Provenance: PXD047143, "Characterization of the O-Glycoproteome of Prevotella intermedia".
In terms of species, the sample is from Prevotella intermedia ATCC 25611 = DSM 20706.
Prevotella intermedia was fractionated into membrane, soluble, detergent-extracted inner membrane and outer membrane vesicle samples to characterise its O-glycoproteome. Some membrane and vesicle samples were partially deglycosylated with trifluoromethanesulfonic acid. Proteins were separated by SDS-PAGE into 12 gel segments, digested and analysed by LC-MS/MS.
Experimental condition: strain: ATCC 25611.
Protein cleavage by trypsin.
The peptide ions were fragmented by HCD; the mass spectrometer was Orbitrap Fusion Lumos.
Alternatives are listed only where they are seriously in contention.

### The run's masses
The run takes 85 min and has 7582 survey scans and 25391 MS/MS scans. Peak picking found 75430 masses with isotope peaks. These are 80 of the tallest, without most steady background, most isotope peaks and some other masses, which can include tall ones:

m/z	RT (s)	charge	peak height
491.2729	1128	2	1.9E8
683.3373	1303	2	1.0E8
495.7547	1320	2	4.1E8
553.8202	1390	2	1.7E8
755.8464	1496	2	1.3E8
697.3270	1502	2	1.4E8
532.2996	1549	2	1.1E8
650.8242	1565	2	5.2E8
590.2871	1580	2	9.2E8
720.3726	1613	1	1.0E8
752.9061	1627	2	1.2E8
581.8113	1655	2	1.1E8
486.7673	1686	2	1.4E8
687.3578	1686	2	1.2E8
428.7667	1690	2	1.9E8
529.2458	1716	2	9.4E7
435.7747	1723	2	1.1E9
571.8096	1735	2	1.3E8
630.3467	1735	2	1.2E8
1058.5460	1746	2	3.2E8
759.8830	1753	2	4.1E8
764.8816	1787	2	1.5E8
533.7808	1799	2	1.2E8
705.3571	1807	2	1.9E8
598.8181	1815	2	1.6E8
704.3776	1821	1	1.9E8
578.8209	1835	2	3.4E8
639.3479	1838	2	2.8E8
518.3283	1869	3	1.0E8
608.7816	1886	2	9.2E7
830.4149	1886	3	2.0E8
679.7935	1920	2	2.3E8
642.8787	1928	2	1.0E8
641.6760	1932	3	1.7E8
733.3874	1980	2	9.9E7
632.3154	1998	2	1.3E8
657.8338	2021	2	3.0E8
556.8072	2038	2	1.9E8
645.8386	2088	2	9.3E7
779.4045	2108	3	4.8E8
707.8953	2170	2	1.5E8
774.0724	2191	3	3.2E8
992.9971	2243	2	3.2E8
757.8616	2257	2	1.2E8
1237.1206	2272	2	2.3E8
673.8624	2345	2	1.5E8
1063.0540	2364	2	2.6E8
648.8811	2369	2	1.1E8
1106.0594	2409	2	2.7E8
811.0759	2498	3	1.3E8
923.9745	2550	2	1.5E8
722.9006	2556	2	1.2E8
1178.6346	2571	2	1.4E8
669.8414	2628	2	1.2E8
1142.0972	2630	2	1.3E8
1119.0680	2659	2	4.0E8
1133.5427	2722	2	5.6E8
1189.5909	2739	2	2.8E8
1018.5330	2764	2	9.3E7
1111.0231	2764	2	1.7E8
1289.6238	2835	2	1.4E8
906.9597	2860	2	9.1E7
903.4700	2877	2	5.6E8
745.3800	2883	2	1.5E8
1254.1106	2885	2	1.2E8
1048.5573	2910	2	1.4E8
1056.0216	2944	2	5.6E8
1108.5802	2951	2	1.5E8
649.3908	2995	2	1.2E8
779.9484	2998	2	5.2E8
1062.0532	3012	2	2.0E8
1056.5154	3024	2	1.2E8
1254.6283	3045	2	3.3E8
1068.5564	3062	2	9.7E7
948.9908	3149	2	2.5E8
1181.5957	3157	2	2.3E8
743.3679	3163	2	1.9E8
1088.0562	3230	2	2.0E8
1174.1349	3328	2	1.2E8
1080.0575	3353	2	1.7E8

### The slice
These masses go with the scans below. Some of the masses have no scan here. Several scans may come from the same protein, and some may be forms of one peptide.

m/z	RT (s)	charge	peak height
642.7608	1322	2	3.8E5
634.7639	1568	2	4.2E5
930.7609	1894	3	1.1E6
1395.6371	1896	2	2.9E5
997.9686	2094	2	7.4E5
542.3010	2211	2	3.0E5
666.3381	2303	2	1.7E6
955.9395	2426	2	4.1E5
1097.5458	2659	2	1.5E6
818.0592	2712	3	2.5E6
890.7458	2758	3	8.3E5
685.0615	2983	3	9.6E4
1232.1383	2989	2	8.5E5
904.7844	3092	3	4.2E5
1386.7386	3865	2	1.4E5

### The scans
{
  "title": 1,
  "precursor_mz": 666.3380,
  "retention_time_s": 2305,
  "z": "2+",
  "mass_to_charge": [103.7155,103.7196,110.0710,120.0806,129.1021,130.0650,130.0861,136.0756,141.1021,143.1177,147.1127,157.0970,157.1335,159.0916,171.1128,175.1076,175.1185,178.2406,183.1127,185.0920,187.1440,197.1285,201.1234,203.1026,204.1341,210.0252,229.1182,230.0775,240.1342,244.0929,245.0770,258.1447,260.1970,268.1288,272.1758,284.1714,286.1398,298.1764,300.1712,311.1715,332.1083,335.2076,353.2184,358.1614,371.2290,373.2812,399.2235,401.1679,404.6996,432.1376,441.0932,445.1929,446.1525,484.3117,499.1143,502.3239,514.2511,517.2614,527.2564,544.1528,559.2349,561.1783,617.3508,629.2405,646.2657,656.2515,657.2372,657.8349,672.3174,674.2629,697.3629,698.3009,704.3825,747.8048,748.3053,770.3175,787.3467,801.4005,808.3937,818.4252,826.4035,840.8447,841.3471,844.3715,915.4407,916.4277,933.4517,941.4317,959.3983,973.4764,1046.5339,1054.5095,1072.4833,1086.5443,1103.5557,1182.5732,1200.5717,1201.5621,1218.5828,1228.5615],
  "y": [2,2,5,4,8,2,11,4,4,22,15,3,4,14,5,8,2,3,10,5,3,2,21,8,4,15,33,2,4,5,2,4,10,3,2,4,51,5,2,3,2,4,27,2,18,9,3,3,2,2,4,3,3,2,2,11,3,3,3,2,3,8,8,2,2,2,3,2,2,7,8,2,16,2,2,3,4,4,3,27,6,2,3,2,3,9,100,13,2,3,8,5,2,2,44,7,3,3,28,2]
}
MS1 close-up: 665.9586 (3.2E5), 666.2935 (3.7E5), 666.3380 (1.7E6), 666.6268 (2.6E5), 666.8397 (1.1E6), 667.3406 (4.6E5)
Assignments:
| m/z | ion |
|---|---|
| 129.10 | y1-H2O |
| 130.09 | y1-NH3 |
| 143.12 | internal GI-CO |
| 147.11 | y1 |
| 171.11 | internal GI |
| 201.12 | a2 |
| 229.12 | b2 |
| 230.08 | internal DN |
| 245.08 | internal DE |
| 258.14 | a3 |
| 260.20 | y2 |
| 268.13 | b3-H2O |
| 286.14 | b3 |
| 332.11 | internal SDE |
| 358.16 | internal DEL |
| 371.23 | a4 |
| 373.28 | y3 |
| 399.22 | b4 |
| 401.17 | internal DGID |
| 432.14 | internal DNSD |
| 445.19 | internal SDEL |
| 446.15 | internal NSDE |
| 484.31 | y4-H2O |
| 502.32 | y4 |
| 514.25 | b5 |
| 617.35 | y5 |
| 698.30 | b7-NH3 |
| 704.38 | y6 |
| 801.40 | y7-NH3 |
| 818.43 | y7 |
| 915.44 | y8-H2O |
| 916.43 | y8-NH3 |
| 933.45 | y8 |
| 959.40 | b9 |
| 1046.53 | y9 |
| 1072.48 | b10 |
| 1103.56 | y10 |
| 1200.57 | y11-H2O |
| 1201.56 | y11-NH3 |
| 1218.58 | y11 |
Candidate peptides:
  LDGIDNSDELLK (firm, 99%)
Protein: DNA repair protein RecN (recN, A0A2G8I7G1)

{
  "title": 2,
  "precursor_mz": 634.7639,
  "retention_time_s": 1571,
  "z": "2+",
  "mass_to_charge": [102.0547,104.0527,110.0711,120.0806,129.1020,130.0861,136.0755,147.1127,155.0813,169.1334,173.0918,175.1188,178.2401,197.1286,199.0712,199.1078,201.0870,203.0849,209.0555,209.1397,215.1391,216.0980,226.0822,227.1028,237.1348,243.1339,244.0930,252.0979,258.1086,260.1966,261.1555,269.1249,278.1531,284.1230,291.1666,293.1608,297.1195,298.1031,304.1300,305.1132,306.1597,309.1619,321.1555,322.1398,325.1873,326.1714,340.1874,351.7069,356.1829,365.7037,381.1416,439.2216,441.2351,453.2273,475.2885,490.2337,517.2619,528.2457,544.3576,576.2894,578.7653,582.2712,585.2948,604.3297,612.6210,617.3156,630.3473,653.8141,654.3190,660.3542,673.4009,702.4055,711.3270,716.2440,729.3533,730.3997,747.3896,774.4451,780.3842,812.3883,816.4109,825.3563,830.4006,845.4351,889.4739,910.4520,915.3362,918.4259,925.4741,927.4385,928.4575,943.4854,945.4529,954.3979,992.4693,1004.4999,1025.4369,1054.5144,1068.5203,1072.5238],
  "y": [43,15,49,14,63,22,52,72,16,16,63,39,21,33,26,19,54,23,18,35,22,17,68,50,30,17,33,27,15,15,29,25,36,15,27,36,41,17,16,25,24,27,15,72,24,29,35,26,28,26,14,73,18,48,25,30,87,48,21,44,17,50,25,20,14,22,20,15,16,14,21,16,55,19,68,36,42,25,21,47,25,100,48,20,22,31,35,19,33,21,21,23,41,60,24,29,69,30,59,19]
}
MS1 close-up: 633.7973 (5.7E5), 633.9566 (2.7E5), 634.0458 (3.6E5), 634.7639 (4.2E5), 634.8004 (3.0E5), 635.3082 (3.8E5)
Assignments:
| m/z | ion |
|---|---|
| 102.05 | a1 |
| 104.05 | imm. M |
| 120.08 | imm. F |
| 175.12 | y1 |
| 216.10 | a2 |
| 226.08 | b2-H2O |
| 244.09 | b2 |
| 297.12 | b3-H2O |
| 298.10 | b3-NH3 |
| 306.16 | y2 |
| 453.23 | y3 |
| 582.27 | y4 |
| 825.36 | y6 |
| 954.40 | y7 |
| 1025.44 | y8 |
Candidate peptides:
  ENAENEEFMR (firm, 99%)
Protein: DNA repair protein RecN (recN, A0A2G8I7G1)
Likely co-fragmented peptide: HVHVSGLM(ox)M(ox)MASNTDDTEQIRK, 4+, precursor 633.80. Ions: y1 147.11, b2 237.13, y4 544.36, b6 617.32, y5 673.40, b7 730.40, y6 774.45, y7 889.47, y8 1004.50

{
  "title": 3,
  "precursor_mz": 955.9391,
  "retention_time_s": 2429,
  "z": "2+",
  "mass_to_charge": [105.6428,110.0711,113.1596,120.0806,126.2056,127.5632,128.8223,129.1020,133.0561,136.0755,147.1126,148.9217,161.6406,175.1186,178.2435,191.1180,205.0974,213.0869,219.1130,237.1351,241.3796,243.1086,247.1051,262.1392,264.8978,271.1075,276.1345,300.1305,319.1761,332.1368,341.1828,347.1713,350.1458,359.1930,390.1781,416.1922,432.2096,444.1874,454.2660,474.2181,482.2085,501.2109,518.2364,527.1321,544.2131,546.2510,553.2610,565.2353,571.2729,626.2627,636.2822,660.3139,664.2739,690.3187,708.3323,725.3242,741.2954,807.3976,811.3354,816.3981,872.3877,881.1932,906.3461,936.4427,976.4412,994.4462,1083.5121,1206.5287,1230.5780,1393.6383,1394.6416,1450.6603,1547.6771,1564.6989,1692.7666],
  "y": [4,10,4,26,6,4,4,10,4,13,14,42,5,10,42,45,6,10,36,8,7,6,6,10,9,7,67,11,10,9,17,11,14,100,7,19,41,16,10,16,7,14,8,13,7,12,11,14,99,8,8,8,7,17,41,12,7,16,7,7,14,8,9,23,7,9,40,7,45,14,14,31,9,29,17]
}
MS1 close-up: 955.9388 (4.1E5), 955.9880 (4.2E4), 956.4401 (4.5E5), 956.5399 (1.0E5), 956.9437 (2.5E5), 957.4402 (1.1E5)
Assignments:
| m/z | ion |
|---|---|
| 110.07 | imm. H |
| 120.08 | imm. F |
| 129.10 | y1-H2O |
| 136.08 | imm. Y |
| 147.11 | y1 |
| 191.12 | a2 |
| 205.10 | internal FG |
| 213.09 | internal PD |
| 219.11 | b2 |
| 237.14 | internal VH |
| 243.11 | internal GAN |
| 262.14 | y2 |
| 276.13 | b3 |
| 300.13 | internal GANG |
| 319.18 | a4 |
| 341.18 | y3-H2O |
| 347.17 | b4 |
| 350.15 | internal HPD |
| 359.19 | y3 |
| 390.18 | internal FGAN |
| 444.19 | b5-NH3 |
| 474.22 | y4 |
| 501.21 | b6-NH3 |
| 518.24 | b6 |
| 553.26 | y5-H2O |
| 571.27 | y5 |
| 664.27 | b7-NH3 |
| 690.32 | y6-H2O |
| 708.33 | y6 |
| 807.40 | y7 |
| 811.34 | b8-NH3 |
| 936.44 | y8 |
| 1083.51 | y9 |
| 1230.58 | y10 |
| 1393.64 | y11 |
| 1394.64 | y11 iso1 |
| 1450.66 | y12 |
| 1547.68 | y13-NH3 |
| 1564.70 | y13 |
| 1692.77 | y15 |
Candidate peptides:
  AFGANGYFFEVHPDPDK (firm, 99%)
Protein: 3-deoxy-8-phosphooctulonate synthase (PI172_0881, A0AAD1BH62)

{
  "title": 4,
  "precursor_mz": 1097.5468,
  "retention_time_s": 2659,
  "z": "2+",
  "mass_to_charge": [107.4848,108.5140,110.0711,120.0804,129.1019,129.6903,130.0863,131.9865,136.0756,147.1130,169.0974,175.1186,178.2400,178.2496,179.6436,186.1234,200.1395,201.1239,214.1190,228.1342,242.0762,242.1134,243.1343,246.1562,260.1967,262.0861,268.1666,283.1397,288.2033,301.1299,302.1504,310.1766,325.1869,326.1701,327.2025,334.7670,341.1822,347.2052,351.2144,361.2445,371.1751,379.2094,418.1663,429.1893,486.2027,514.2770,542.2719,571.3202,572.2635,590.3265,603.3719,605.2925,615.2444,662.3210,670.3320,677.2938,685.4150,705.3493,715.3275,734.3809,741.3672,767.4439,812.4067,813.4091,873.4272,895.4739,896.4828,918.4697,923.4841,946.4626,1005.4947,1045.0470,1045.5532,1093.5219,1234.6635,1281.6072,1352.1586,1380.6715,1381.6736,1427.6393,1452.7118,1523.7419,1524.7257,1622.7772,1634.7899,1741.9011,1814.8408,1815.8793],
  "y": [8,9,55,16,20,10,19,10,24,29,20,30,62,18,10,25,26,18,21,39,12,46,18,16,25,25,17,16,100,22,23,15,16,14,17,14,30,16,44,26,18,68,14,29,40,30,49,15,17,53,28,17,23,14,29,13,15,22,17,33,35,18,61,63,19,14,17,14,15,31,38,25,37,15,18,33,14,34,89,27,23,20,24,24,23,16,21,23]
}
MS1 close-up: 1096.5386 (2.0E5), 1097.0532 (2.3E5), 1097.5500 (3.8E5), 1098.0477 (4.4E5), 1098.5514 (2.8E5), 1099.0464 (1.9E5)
Assignments:
| m/z | ion |
|---|---|
| 110.07 | imm. H |
| 129.10 | y1-H2O |
| 130.09 | y1-NH3 |
| 136.08 | imm. Y |
| 147.11 | y1 |
| 260.20 | y2 |
| 351.21 | a4 |
| 361.24 | y3 |
| 371.18 | internal PC(cam)I |
| 379.21 | b4 |
| 429.19 | internal HYQ |
| 486.20 | internal PC(cam)ID |
| 514.28 | a5 |
| 542.27 | b5 |
| 603.37 | y5 |
| 615.24 | internal PC(cam)IDE |
| 670.33 | b6 |
| 741.37 | b7 |
| 812.41 | b8 |
| 813.41 | b8 iso1 |
| 895.47 | y7 |
| 896.48 | y7 iso1 |
| 1380.67 | y11 |
| 1381.67 | y11 iso1 |
Candidate peptides:
  GAIHYQAAPC(cam)IDEYLETLK isolated at M+2 (firm, 99%)
Protein: Acyltransferase (CUC04_06280, A0A2G9II89)

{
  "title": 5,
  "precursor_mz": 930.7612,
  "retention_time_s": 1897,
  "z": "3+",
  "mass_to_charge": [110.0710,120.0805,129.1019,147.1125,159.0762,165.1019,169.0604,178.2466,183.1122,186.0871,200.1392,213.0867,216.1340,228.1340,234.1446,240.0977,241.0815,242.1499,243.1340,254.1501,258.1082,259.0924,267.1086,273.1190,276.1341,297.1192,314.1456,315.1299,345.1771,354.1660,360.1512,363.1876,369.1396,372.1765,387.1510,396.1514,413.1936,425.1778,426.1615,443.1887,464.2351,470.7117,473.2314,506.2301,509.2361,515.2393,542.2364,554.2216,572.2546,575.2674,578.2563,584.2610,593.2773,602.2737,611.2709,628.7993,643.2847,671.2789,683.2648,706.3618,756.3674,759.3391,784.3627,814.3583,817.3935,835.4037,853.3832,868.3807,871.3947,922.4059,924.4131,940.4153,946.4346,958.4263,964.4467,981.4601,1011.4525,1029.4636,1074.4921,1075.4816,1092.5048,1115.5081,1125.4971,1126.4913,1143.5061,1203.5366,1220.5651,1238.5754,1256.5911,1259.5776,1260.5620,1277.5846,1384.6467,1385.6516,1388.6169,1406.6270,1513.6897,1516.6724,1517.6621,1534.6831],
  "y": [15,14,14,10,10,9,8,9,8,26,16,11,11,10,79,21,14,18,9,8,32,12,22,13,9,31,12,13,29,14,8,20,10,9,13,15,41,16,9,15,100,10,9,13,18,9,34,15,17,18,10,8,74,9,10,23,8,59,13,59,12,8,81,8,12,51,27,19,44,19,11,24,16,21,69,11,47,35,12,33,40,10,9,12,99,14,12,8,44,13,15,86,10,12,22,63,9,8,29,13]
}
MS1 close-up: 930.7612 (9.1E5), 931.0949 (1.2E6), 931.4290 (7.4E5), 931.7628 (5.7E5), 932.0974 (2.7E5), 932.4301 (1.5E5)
Assignments:
| m/z | ion |
|---|---|
| 110.07 | imm. H |
| 120.08 | imm. F |
| 129.10 | y1-H2O |
| 147.11 | y1 |
| 159.08 | internal SA |
| 186.09 | internal AN |
| 200.14 | internal NL-CO |
| 216.13 | y2-H2O |
| 228.13 | internal NL |
| 234.14 | y2 |
| 240.10 | internal QE-H2O |
| 241.08 | internal EE-H2O |
| 242.15 | internal LQ |
| 243.13 | internal EL |
| 258.11 | internal QE |
| 259.09 | internal EE |
| 267.11 | internal HE |
| 273.12 | internal SAN |
| 276.13 | b2 |
| 297.12 | internal QEG-H2O |
| 314.15 | internal GQQ |
| 315.13 | internal QEG |
| 345.18 | y3-H2O |
| 354.17 | internal EEL-H2O |
| 360.15 | internal SSAN |
| 363.19 | y3 |
| 369.14 | internal QEE-H2O |
| 372.18 | internal EEL |
| 387.15 | internal QEE |
| 396.15 | internal HEE |
| 413.19 | b3 |
| 443.19 | internal QEGQ |
| 464.24 | y4 |
| 470.71 | b8-H2O²⁺ |
| 506.23 | b9-H2O²⁺ |
| 509.24 | internal HEEL |
| 515.24 | b9²⁺ |
| 542.24 | b4 |
| 572.25 | b10²⁺ |
| 575.27 | y5-H2O |
| 593.28 | y5 |
| 602.27 | y10-NH3²⁺ |
| 628.80 | b11²⁺ |
| 643.28 | a5 |
| 671.28 | b5 |
| 706.36 | y6 |
| 756.37 | a6 |
| 759.34 | y13-NH3²⁺ |
| 784.36 | b6 |
| 817.39 | y7-H2O |
| 835.40 | y7 |
| 853.38 | b7-H2O |
| 871.39 | b7 |
| 940.42 | b8-H2O |
| 946.43 | y8-H2O |
| 958.43 | b8 |
| 964.45 | y8 |
| 1011.45 | b9-H2O |
| 1029.46 | b9 |
| 1074.49 | y9-H2O |
| 1075.48 | y9-NH3 |
| 1092.50 | y9 |
| 1115.51 | a10 |
| 1125.50 | b10-H2O |
| 1126.49 | b10-H2O iso1 |
| 1143.51 | b10 |
| 1203.54 | y10-NH3 |
| 1220.57 | y10 |
| 1238.58 | b11-H2O |
| 1256.59 | b11 |
| 1259.58 | y11-H2O |
| 1260.56 | y11-NH3 |
| 1277.58 | y11 |
| 1384.65 | b12 |
| 1385.65 | b12 iso1 |
| 1388.62 | y12-H2O |
| 1406.63 | y12 |
| 1513.69 | b13 |
| 1516.67 | y13-H2O |
| 1517.66 | y13-NH3 |
| 1534.68 | y13 |
Candidate peptides:
  FQHEELSSANLQEGQQEELETESK (firm, 99%)
Protein: DNA repair protein RecN (recN, A0A2G8I7G1)

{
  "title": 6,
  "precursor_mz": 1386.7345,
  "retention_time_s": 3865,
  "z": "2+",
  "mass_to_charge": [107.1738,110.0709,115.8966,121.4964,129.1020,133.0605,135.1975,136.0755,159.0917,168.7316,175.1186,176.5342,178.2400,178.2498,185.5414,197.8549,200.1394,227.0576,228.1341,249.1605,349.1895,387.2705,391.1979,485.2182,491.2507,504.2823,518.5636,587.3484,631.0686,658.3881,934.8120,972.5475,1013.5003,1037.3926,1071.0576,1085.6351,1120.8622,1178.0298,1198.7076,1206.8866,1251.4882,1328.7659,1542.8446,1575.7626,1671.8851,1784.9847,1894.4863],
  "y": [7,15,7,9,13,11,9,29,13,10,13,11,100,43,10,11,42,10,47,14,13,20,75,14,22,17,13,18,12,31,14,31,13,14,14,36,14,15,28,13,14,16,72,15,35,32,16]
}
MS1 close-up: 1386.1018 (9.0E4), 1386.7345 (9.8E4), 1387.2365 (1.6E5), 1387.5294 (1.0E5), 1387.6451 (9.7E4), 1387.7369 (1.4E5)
Assignments:
| m/z | ion |
|---|---|
| 136.08 | imm. Y |
| 175.12 | y1 |
| 200.14 | a2 |
| 228.13 | b2 |
| 387.27 | y3 |
| 391.20 | b3 |
| 504.28 | b4 |
| 587.35 | y5 |
| 658.39 | y6 |
| 972.55 | y9 |
| 1071.06 | y19²⁺ |
| 1085.64 | y10 |
| 1198.71 | y11 |
| 1542.84 | y14 |
| 1671.89 | y15 |
| 1784.98 | y16 |
Candidate peptides:
  NIYIAGPC(cam)VIESQELLNTVAAELVR (firm, 99%)
Protein: a variant or close relative of 3-deoxy-8-phosphooctulonate synthase (PI172_0881, A0AAD1BH62)

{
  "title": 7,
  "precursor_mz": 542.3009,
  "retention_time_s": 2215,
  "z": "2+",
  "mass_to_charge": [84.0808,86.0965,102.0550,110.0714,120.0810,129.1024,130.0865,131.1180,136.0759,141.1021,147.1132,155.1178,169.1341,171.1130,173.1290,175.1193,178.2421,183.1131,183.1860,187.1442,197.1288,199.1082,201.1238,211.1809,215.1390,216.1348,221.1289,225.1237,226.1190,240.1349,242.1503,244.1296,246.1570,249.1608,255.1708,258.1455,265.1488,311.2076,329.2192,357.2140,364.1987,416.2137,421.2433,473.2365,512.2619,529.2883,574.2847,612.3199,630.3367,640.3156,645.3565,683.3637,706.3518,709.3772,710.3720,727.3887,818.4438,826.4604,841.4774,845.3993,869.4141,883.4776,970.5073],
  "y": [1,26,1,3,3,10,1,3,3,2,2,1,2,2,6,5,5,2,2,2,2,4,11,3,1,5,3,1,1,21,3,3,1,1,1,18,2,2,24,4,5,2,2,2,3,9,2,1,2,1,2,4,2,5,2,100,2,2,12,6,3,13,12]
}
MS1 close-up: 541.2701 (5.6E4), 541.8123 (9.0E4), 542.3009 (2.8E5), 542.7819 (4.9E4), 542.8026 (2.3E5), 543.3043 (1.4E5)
Assignments:
| m/z | ion |
|---|---|
| 86.10 | imm. L/I |
| 169.13 | internal VP-CO |
| 171.11 | internal PT-CO |
| 173.13 | a2 |
| 175.12 | y1 |
| 183.11 | b2-H2O |
| 197.13 | internal VP |
| 199.11 | internal PT |
| 201.12 | b2 |
| 226.12 | internal SGV-H2O |
| 240.13 | b3-H2O |
| 244.13 | internal SGV |
| 246.16 | y2 |
| 258.15 | b3 |
| 329.22 | a4 |
| 357.21 | b4 |
| 364.20 | y6²⁺ |
| 512.26 | y4-NH3 |
| 529.29 | y4 |
| 630.34 | y5 |
| 709.38 | y6-H2O |
| 727.39 | y6 |
| 826.46 | y7 |
| 883.48 | y8 |
| 970.51 | y9 |
Candidate peptides:
  ISGVPTPWAR (firm, 99%)
Protein: Uncharacterized protein (CUB97_09340, A0A2M8MB08)

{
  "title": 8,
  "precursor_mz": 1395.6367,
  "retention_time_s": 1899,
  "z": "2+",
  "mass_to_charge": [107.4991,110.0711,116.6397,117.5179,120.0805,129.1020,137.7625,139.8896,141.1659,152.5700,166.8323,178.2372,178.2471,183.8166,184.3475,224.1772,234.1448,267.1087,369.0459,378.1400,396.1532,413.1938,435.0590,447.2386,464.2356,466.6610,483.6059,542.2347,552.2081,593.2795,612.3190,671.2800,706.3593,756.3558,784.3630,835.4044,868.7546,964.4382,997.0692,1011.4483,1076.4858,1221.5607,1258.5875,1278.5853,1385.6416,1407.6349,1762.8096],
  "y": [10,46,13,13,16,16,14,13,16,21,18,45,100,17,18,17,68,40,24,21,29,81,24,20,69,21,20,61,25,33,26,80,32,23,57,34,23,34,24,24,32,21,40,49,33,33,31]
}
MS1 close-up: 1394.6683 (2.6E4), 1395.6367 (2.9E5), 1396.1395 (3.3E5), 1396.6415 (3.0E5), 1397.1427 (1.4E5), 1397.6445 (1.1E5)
Same neutral mass as scan 5, in a different charge state and at about the same time. The peaks in common include that scan's b5, b6, y2, y4, y5, y6, y7 and y8.
Assignments:
| m/z | ion |
|---|---|
| 110.07 | imm. H |
| 120.08 | imm. F |
| 129.10 | y1-H2O |
| 234.14 | y2 |
| 267.11 | internal HE |
| 378.14 | internal HEE-H2O |
| 396.15 | internal HEE |
| 413.19 | b3 |
| 464.24 | y4 |
| 542.23 | b4 |
| 593.28 | y5 |
| 671.28 | b5 |
| 706.36 | y6 |
| 784.36 | b6 |
| 835.40 | y7 |
| 964.44 | y8 |
| 1011.45 | b9-H2O |
Candidate peptides:
  FQHEELSSANLQEGQQEELETESK (good, 90%)
Protein: DNA repair protein RecN (recN, A0A2G8I7G1)

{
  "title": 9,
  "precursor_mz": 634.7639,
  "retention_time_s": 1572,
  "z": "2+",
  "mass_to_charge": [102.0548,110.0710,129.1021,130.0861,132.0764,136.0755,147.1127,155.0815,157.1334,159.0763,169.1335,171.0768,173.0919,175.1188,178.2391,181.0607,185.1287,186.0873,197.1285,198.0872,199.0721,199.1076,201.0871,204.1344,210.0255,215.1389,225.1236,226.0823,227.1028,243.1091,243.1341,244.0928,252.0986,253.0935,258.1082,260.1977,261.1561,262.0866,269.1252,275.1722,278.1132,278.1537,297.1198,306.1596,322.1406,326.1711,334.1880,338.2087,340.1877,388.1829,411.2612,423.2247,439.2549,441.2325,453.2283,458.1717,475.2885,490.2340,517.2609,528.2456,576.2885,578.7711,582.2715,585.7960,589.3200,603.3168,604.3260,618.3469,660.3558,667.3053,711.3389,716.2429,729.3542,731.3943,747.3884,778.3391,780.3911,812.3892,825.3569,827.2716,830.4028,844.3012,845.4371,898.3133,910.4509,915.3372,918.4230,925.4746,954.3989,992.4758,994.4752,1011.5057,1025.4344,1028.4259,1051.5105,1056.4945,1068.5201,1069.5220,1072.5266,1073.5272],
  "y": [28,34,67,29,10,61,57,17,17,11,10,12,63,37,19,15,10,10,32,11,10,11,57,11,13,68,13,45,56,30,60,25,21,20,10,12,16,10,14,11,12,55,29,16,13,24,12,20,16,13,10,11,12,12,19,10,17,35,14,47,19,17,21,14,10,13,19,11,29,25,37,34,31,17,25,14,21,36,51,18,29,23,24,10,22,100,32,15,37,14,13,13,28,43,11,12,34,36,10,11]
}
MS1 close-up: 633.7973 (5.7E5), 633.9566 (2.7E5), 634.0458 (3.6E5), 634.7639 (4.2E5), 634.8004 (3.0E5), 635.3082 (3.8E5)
The same precursor as scan 2 and at about the same time. The peaks in common include that scan's b2, y1, y2, y3, y4, y6, y7 and y8.
Assignments:
| m/z | ion |
|---|---|
| 102.05 | a1 |
| 175.12 | y1 |
| 226.08 | b2-H2O |
| 244.09 | b2 |
| 297.12 | b3-H2O |
| 306.16 | y2 |
| 453.23 | y3 |
| 582.27 | y4 |
| 825.36 | y6 |
| 954.40 | y7 |
| 1025.43 | y8 |
Candidate peptides:
  ENAENEEFMR (good, 90%)
Protein: DNA repair protein RecN (recN, A0A2G8I7G1)
Likely co-fragmented peptide: YNM(ox)NAAEEALK, 2+, precursor 635.29. Ions: y1 147.11, y2 260.20, b2 278.11, y5 589.32, y6 660.36, y7 731.39, y8 845.44, y9 992.48

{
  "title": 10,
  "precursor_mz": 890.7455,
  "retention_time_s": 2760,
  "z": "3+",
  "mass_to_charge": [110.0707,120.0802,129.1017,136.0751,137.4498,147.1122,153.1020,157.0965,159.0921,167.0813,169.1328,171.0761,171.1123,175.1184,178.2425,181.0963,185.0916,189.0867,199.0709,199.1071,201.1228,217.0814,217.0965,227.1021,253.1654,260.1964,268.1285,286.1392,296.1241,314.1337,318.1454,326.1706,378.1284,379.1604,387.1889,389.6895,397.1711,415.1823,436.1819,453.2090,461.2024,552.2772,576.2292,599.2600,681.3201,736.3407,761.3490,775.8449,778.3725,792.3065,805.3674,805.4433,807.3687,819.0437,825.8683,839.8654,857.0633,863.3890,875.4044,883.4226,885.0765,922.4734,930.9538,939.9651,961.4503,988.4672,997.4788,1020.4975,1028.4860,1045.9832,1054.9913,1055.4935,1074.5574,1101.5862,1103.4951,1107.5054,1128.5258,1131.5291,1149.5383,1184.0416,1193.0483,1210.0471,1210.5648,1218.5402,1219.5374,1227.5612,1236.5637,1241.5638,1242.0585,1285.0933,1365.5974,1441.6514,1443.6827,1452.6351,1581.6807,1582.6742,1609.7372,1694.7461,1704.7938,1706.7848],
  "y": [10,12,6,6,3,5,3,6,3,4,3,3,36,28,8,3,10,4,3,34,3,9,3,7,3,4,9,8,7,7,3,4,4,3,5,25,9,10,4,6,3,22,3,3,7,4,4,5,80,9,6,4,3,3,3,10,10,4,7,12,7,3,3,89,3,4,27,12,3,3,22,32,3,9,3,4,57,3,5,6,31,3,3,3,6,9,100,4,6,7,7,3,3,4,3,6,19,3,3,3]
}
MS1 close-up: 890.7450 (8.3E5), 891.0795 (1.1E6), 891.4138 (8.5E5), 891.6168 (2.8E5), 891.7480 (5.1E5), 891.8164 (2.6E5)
Assignments:
| m/z | ion |
|---|---|
| 120.08 | imm. F |
| 136.08 | imm. Y |
| 157.10 | internal PS-CO |
| 167.08 | internal PS-H2O |
| 171.11 | a2 |
| 175.12 | y1 |
| 181.10 | b2-H2O |
| 185.09 | internal PS |
| 189.09 | internal SE-CO |
| 199.07 | internal SE-H2O |
| 199.11 | b2 |
| 217.08 | internal SE |
| 227.10 | internal PE |
| 268.13 | b3-H2O |
| 286.14 | b3 |
| 296.12 | internal PSE-H2O |
| 314.13 | internal PSE |
| 326.17 | internal PEV |
| 378.13 | internal FDD |
| 387.19 | a4 |
| 389.69 | y6²⁺ |
| 397.17 | b4-H2O |
| 415.18 | b4 |
| 436.18 | y3-NH3 |
| 453.21 | y3 |
| 461.20 | internal PSEF |
| 552.28 | y4 |
| 576.23 | internal PSEFD |
| 681.32 | y5 |
| 761.35 | b13²⁺ |
| 778.37 | y6 |
| 792.31 | b7 |
| 805.37 | y13²⁺ |
| 825.87 | b14²⁺ |
| 857.06 | y21³⁺ |
| 883.42 | y14²⁺ |
| 885.08 | parent-NH3³⁺ |
| 930.95 | y15-H2O²⁺ |
| 939.97 | y15²⁺ |
| 988.47 | y16-H2O²⁺ |
| 997.48 | y16²⁺ |
| 1020.50 | y8 |
| 1045.98 | y17-H2O²⁺ |
| 1054.99 | y17²⁺ |
| 1055.49 | y17²⁺ iso1 |
| 1128.53 | y18²⁺ |
| 1131.53 | y9-H2O |
| 1149.54 | y9 |
| 1184.04 | y19-H2O²⁺ |
| 1193.05 | y19²⁺ |
| 1219.54 | y10-NH3 |
| 1227.56 | y20-H2O²⁺ |
| 1236.56 | y10 |
| 1285.09 | y21²⁺ |
| 1609.74 | y13 |
Candidate peptides:
  TPSEFDDIRPFESEELPEVYDR (firm, 99%)
Protein: Acyltransferase (CUC04_06280, A0A2G9II89)

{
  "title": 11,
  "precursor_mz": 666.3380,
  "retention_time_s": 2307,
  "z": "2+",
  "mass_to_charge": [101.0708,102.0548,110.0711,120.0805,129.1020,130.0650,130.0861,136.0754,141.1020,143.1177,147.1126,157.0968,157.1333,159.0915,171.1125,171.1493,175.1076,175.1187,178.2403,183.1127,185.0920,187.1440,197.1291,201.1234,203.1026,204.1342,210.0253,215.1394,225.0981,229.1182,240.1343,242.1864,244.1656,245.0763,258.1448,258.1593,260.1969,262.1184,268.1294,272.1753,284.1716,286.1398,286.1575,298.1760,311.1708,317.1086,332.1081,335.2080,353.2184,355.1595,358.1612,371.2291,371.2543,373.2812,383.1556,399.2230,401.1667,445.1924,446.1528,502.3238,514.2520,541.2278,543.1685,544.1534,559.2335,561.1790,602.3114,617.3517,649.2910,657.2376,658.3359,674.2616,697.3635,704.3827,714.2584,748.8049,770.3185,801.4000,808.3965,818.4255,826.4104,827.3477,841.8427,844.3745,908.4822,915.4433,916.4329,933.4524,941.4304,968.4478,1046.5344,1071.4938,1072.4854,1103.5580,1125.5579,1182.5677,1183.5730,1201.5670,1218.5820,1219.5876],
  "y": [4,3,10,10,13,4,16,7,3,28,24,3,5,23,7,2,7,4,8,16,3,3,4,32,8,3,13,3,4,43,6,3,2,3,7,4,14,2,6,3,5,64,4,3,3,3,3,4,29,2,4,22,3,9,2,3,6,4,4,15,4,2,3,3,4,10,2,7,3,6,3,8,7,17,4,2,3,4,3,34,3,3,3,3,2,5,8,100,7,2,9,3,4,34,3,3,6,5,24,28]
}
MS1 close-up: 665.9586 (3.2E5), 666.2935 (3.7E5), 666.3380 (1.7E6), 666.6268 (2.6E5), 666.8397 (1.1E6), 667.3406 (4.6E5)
Same precursor as scan 1 and at about the same time. Recurring here: scan 1's y4, y5, y6, y7, y8, y9, y10 and y11.
Assignments:
| m/z | ion |
|---|---|
| 102.05 | imm. E |
| 129.10 | y1-H2O |
| 130.09 | y1-NH3 |
| 143.12 | internal GI-CO |
| 147.11 | y1 |
| 171.11 | internal GI |
| 201.12 | a2 |
| 229.12 | b2 |
| 242.19 | y2-H2O |
| 245.08 | internal DE |
| 258.14 | a3 |
| 260.20 | y2 |
| 268.13 | b3-H2O |
| 286.14 | b3 |
| 317.11 | internal DNS |
| 332.11 | internal SDE |
| 358.16 | internal DEL |
| 371.23 | a4 |
| 373.28 | y3 |
| 399.22 | b4 |
| 401.17 | internal DGID |
| 445.19 | internal SDEL |
| 446.15 | internal NSDE |
| 502.32 | y4 |
| 514.25 | b5 |
| 617.35 | y5 |
| 704.38 | y6 |
| 801.40 | y7-NH3 |
| 818.43 | y7 |
| 915.44 | y8-H2O |
| 916.43 | y8-NH3 |
| 933.45 | y8 |
| 1046.53 | y9 |
| 1072.49 | b10 |
| 1103.56 | y10 |
| 1201.57 | y11-NH3 |
| 1218.58 | y11 |
| 1219.59 | y11 iso1 |
Candidate peptides:
  LDGIDNSDELLK (firm, 99%)
Protein: DNA repair protein RecN (recN, A0A2G8I7G1)

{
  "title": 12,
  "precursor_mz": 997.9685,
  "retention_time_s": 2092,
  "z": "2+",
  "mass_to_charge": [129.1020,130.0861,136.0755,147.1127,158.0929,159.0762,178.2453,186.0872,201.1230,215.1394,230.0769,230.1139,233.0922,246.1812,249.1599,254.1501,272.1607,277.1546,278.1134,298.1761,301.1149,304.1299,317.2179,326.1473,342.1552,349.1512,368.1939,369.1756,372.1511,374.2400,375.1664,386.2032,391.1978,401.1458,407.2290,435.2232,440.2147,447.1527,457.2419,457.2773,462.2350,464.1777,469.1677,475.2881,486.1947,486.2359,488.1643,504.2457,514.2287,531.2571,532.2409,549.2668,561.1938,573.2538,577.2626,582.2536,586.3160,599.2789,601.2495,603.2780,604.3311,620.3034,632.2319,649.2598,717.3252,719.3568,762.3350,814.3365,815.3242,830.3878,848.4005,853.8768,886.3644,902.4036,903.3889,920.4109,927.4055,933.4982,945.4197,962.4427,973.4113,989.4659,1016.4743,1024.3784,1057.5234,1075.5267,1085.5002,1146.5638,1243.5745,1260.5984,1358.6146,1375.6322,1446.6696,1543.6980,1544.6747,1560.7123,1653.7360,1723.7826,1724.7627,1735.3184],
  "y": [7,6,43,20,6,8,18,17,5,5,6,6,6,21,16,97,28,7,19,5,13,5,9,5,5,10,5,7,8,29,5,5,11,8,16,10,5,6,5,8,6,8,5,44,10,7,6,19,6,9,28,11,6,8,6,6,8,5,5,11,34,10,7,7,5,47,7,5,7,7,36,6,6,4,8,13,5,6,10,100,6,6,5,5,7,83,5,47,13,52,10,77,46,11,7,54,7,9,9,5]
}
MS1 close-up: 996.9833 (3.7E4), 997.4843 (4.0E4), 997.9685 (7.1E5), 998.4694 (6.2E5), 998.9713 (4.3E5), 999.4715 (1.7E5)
Assignments:
| m/z | ion |
|---|---|
| 129.10 | y1-H2O |
| 130.09 | y1-NH3 |
| 136.08 | imm. Y |
| 147.11 | y1 |
| 158.09 | internal NA-CO |
| 159.08 | b2 |
| 186.09 | internal NA |
| 201.12 | internal SL |
| 230.08 | internal DN |
| 230.11 | internal TGA |
| 246.18 | y2 |
| 249.16 | internal LY-CO |
| 254.15 | b3-H2O |
| 272.16 | b3 |
| 277.15 | internal LY |
| 278.11 | internal YN |
| 301.11 | internal NAD |
| 317.22 | y3 |
| 349.15 | internal YNA |
| 372.15 | internal ADNA |
| 374.24 | y4 |
| 391.20 | internal LYN |
| 407.23 | a4 |
| 435.22 | b4 |
| 457.28 | y5-H2O |
| 462.24 | internal LYNA |
| 464.18 | internal YNAD |
| 475.29 | y5 |
| 488.16 | internal NEDE |
| 531.26 | b5-H2O |
| 532.24 | b5-NH3 |
| 549.27 | b5 |
| 586.32 | y6-H2O |
| 603.28 | b6-NH3 |
| 604.33 | y6 |
| 620.30 | b6 |
| 717.33 | b7-H2O |
| 719.36 | y7 |
| 830.39 | y8-H2O |
| 848.40 | y8 |
| 853.88 | y16-NH3²⁺ |
| 902.40 | b9-H2O |
| 903.39 | b9-NH3 |
| 920.41 | b9 |
| 945.42 | y9-NH3 |
| 962.44 | y9 |
| 1016.47 | b10-NH3 |
| 1057.52 | y10-H2O |
| 1075.53 | y10 |
| 1146.56 | y11 |
| 1243.57 | y12-NH3 |
| 1260.60 | y12 |
| 1358.61 | y13-NH3 |
| 1375.63 | y13 |
| 1446.67 | y14 |
| 1543.70 | y15-NH3 |
| 1560.71 | y15 |
| 1723.78 | y16 |
Candidate peptides:
  ASLYNADNALNEDETGAVK (firm, 99%)
Protein: DNA repair protein RecN (recN, A0A2G8I7G1)

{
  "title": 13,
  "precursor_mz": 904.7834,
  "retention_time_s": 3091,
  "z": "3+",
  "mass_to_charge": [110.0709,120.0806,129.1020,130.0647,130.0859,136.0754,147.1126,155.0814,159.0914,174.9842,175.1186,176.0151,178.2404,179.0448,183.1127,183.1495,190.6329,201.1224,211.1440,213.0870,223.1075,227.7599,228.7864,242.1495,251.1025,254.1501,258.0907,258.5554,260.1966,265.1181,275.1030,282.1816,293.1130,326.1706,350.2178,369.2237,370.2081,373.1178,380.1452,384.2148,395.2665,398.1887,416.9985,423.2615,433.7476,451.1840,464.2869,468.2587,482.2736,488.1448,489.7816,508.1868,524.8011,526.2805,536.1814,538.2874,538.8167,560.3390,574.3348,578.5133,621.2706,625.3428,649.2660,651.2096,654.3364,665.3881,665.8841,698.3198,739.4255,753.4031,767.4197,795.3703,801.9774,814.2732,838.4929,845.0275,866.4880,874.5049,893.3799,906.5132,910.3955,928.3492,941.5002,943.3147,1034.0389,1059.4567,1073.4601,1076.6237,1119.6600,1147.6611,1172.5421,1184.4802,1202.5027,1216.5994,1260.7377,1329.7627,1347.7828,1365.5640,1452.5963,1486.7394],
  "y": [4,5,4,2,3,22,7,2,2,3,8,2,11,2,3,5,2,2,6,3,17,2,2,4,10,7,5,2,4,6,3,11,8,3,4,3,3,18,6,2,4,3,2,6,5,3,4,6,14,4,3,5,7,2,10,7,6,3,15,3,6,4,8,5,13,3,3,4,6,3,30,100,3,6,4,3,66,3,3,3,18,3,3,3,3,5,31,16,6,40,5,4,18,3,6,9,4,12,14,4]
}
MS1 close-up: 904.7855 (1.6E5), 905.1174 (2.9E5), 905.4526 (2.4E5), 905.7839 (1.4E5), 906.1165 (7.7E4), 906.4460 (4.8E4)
Assignments:
| m/z | ion |
|---|---|
| 110.07 | imm. H |
| 120.08 | imm. F |
| 129.10 | y1-H2O |
| 130.09 | y1-NH3 |
| 136.08 | imm. Y |
| 147.11 | y1 |
| 183.11 | internal IS-H2O |
| 183.15 | internal PL-CO |
| 201.12 | internal IS |
| 211.14 | internal PL |
| 213.09 | internal DP |
| 223.11 | internal SY-CO |
| 242.15 | b2 |
| 251.10 | internal SY |
| 258.09 | internal PC(cam) |
| 260.20 | y2 |
| 265.12 | internal YE-CO |
| 275.10 | internal YE-H2O |
| 282.18 | internal PLA |
| 293.11 | internal YE |
| 350.22 | internal HIV |
| 370.21 | b3 |
| 373.12 | internal DPC(cam) |
| 380.15 | internal SYE |
| 384.21 | b6²⁺ |
| 395.27 | internal PLAI |
| 398.19 | y6²⁺ |
| 423.26 | y3 |
| 433.75 | b7²⁺ |
| 482.27 | b8²⁺ |
| 488.14 | internal DPC(cam)D |
| 526.28 | internal QFHI |
| 536.18 | internal YDPC(cam) |
| 538.29 | y4 |
| 538.82 | b9²⁺ |
| 574.33 | b10²⁺ |
| 649.27 | internal PC(cam)DYL |
| 654.34 | b5 |
| 665.39 | b12-H2O²⁺ |
| 665.88 | b12-NH3²⁺ |
| 698.32 | y5 |
| 739.43 | a6 |
| 767.42 | b6 |
| 795.37 | y6 |
| 838.49 | a7 |
| 866.49 | b7 |
| 910.40 | y7 |
| 1073.46 | y8 |
| 1076.62 | b9 |
| 1119.66 | a10 |
| 1147.66 | b10 |
| 1202.50 | y9 |
| 1260.74 | b11 |
| 1329.76 | b12-H2O |
| 1347.78 | b12 |
| 1365.56 | y10 |
| 1452.60 | y11 |
Candidate peptides:
  LQQFHIVPLAISYEYDPC(cam)DYLK (firm, 99%)
Protein: Acyltransferase (CUC04_06280, A0A2G9II89)

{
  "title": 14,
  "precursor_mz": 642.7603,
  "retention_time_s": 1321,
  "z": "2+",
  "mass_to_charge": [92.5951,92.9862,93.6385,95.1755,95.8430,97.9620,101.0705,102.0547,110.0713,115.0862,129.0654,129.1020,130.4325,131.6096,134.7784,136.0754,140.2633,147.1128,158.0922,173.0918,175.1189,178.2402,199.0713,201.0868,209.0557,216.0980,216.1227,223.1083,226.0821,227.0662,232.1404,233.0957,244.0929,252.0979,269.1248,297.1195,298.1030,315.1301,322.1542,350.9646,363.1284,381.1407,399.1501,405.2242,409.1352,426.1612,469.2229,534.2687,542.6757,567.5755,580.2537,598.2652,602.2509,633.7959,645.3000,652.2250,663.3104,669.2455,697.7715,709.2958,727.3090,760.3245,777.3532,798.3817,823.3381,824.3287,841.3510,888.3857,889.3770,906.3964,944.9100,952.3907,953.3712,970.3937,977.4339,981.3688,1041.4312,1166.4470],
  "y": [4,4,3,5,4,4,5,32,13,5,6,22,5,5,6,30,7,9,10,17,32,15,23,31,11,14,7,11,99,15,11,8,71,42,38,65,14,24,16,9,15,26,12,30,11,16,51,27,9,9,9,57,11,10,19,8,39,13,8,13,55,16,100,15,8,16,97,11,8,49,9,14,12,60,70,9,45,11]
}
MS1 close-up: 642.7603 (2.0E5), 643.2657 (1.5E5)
Compared with scan 2, this peptide measures about 15.99 Da heavier. Recurring here: that scan's b2 and y1. Shifted by that mass: scan 2's y2 to 322.15, y3 to 469.22, y4 to 598.27, y6 to 841.35, y7 to 970.39.
Assignments:
| m/z | ion |
|---|---|
| 102.05 | a1 |
| 158.09 | y1-NH3 |
| 173.09 | internal AE-CO |
| 175.12 | y1 |
| 201.09 | internal AE |
| 216.10 | a2 |
| 226.08 | b2-H2O |
| 227.07 | b2-NH3 |
| 244.09 | b2 |
| 297.12 | b3-H2O |
| 298.10 | b3-NH3 |
| 315.13 | b3 |
| 322.15 | y2 |
| 405.22 | y3-CH4SO |
| 426.16 | b4-H2O |
| 469.22 | y3 |
| 534.27 | y4-CH4SO |
| 580.25 | y4-H2O |
| 598.27 | y4 |
| 663.31 | y5-CH4SO |
| 669.25 | b6-H2O |
| 709.30 | y5-H2O |
| 727.31 | y5 |
| 777.35 | y6-CH4SO |
| 823.34 | y6-H2O |
| 824.33 | y6-NH3 |
| 841.35 | y6 |
| 906.40 | y7-CH4SO |
| 952.39 | y7-H2O |
| 953.37 | y7-NH3 |
| 970.39 | y7 |
| 977.43 | y8-CH4SO |
| 1041.43 | y8 |
Candidate peptides:
  ENAENEEFM(ox)R (firm, 99%)
Protein: DNA repair protein RecN (recN, A0A2G8I7G1)

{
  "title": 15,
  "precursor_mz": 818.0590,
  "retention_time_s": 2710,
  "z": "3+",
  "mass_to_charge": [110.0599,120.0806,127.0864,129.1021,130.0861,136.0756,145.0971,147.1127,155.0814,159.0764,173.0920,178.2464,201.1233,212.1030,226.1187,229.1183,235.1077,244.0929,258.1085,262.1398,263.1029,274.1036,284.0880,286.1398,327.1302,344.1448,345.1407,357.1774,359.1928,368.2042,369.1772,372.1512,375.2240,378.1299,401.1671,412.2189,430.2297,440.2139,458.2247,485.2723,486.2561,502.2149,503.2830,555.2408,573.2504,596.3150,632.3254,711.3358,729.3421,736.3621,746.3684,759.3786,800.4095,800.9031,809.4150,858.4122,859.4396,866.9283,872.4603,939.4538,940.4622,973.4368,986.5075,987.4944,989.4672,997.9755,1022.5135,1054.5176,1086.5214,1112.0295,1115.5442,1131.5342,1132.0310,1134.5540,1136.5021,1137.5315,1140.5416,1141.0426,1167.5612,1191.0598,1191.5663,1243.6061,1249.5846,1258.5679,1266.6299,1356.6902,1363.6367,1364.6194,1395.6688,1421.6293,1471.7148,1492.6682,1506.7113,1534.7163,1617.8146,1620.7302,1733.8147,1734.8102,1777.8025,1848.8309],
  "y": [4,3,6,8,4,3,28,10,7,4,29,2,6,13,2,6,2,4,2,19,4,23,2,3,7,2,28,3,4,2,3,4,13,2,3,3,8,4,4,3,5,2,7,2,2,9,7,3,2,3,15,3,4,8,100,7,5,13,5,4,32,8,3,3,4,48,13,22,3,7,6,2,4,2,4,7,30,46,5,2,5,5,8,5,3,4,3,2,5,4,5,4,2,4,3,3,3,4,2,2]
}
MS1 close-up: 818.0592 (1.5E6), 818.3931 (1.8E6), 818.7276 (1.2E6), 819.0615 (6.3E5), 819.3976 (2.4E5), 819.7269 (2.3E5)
Assignments:
| m/z | ion |
|---|---|
| 120.08 | imm. F |
| 129.10 | y1-H2O |
| 130.09 | y1-NH3 |
| 136.08 | imm. Y |
| 145.10 | a2 |
| 147.11 | y1 |
| 155.08 | b2-H2O |
| 159.08 | internal TG |
| 173.09 | b2 |
| 201.12 | internal DI-CO |
| 212.10 | b3-H2O |
| 229.12 | internal DI |
| 235.11 | internal DF-CO |
| 244.09 | internal NE |
| 258.11 | internal EQ |
| 262.14 | y2 |
| 263.10 | internal DF |
| 274.10 | internal TGD |
| 286.14 | internal GDI |
| 327.13 | b4-H2O |
| 344.14 | internal DID |
| 345.14 | b4 |
| 357.18 | internal INE |
| 368.20 | internal PNR |
| 372.15 | internal NEQ |
| 375.22 | y3 |
| 378.13 | internal DFD |
| 401.17 | internal GDID |
| 430.23 | y7²⁺ |
| 440.21 | b5-H2O |
| 458.22 | b5 |
| 485.27 | y4-H2O |
| 486.26 | y4-NH3 |
| 503.28 | y4 |
| 555.24 | b6-H2O |
| 573.25 | b6 |
| 596.32 | internal PNRLD |
| 632.33 | y5 |
| 729.34 | y6-NH3 |
| 746.37 | y6 |
| 759.38 | internal PNRLDY |
| 800.41 | y13-H2O²⁺ |
| 800.90 | y13-NH3²⁺ |
| 809.42 | y13²⁺ |
| 858.41 | y14-NH3²⁺ |
| 866.93 | y14²⁺ |
| 940.46 | y15²⁺ |
| 989.47 | y16-NH3²⁺ |
| 997.98 | y16²⁺ |
| 1022.51 | y8 |
| 1054.52 | y17²⁺ |
| 1112.03 | y18²⁺ |
| 1131.53 | y19-H2O²⁺ |
| 1132.03 | y19-NH3²⁺ |
| 1137.53 | y9 |
| 1140.54 | y19²⁺ |
| 1141.04 | y19²⁺ iso1 |
| 1191.06 | y20²⁺ |
| 1191.57 | y20²⁺ iso1 |
| 1617.81 | y13 |
Candidate peptides:
  ATGDIDFDPNRLDYINEQLDK (firm, 99%)
Protein: DNA repair protein RecN (recN, A0A2G8I7G1)

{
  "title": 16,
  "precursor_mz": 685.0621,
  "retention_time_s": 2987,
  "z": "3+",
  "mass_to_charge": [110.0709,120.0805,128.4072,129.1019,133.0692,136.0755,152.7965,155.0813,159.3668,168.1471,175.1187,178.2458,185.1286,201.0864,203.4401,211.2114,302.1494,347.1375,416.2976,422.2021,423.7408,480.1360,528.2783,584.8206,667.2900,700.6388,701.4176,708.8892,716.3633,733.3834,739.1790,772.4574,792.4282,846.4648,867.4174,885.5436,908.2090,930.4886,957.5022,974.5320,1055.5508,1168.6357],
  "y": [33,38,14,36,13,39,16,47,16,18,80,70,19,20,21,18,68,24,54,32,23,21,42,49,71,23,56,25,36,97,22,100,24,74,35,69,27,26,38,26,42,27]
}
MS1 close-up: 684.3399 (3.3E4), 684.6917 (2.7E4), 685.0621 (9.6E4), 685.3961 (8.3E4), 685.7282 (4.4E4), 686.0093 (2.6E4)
Assignments:
| m/z | ion |
|---|---|
| 110.07 | imm. H |
| 120.08 | imm. F |
| 129.10 | y1-H2O |
| 528.28 | b9²⁺ |
| 584.82 | b10²⁺ |
| 701.42 | y6 |
| 772.46 | y7 |
| 885.54 | y8 |
| 1055.55 | b9 |
| 1168.64 | b10 |
Candidate peptides:
  KFHVETIAELLAIQAELK (tentative, 60%)
Protein: DNA repair protein RecN (recN, A0A2G8I7G1), if the peptide is right

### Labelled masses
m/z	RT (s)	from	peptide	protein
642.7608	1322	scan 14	ENAENEEFM(ox)R	recN
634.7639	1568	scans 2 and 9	ENAENEEFMR	recN
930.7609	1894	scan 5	FQHEELSSANLQEGQQEELETESK	recN
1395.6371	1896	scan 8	FQHEELSSANLQEGQQEELETESK	recN
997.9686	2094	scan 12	ASLYNADNALNEDETGAVK	recN
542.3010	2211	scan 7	ISGVPTPWAR	Uncharacterized protein (A0A2M8MB08)
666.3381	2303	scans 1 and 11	LDGIDNSDELLK	recN
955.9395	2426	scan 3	AFGANGYFFEVHPDPDK	3-deoxy-8-phosphooctulonate synthase (A0AAD1BH62)
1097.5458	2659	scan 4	GAIHYQAAPC(cam)IDEYLETLK isolated at M+2	Acyltransferase (A0A2G9II89)
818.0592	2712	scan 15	ATGDIDFDPNRLDYINEQLDK	recN
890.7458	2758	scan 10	TPSEFDDIRPFESEELPEVYDR	Acyltransferase (A0A2G9II89)
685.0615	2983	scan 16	KFHVETIAELLAIQAELK (uncertain)	recN, if the peptide is right
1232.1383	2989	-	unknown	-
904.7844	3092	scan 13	LQQFHIVPLAISYEYDPC(cam)DYLK	Acyltransferase (A0A2G9II89)
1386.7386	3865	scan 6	NIYIAGPC(cam)VIESQELLNTVAAELVR	a variant or close relative of 3-deoxy-8-phosphooctulonate synthase (A0AAD1BH62)

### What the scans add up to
- Scans 1, 2, 5, 8, 9, 11, 12, 14 and 15: 5 peptides of DNA repair protein RecN (recN, A0A2G8I7G1). These scans cover residues 182-215, 225-243, 286-306 and 333-344 of its 556 residues. Scan 16 may belong here too.
- Scans 3 and 6: 2 peptides of 3-deoxy-8-phosphooctulonate synthase (PI172_0881, A0AAD1BH62) or of its close relatives.
- Scans 4, 10 and 13: 3 peptides of Acyltransferase (CUC04_06280, A0A2G9II89). These scans cover residues 3-24, 215-236 and 269-287 of its 385 residues.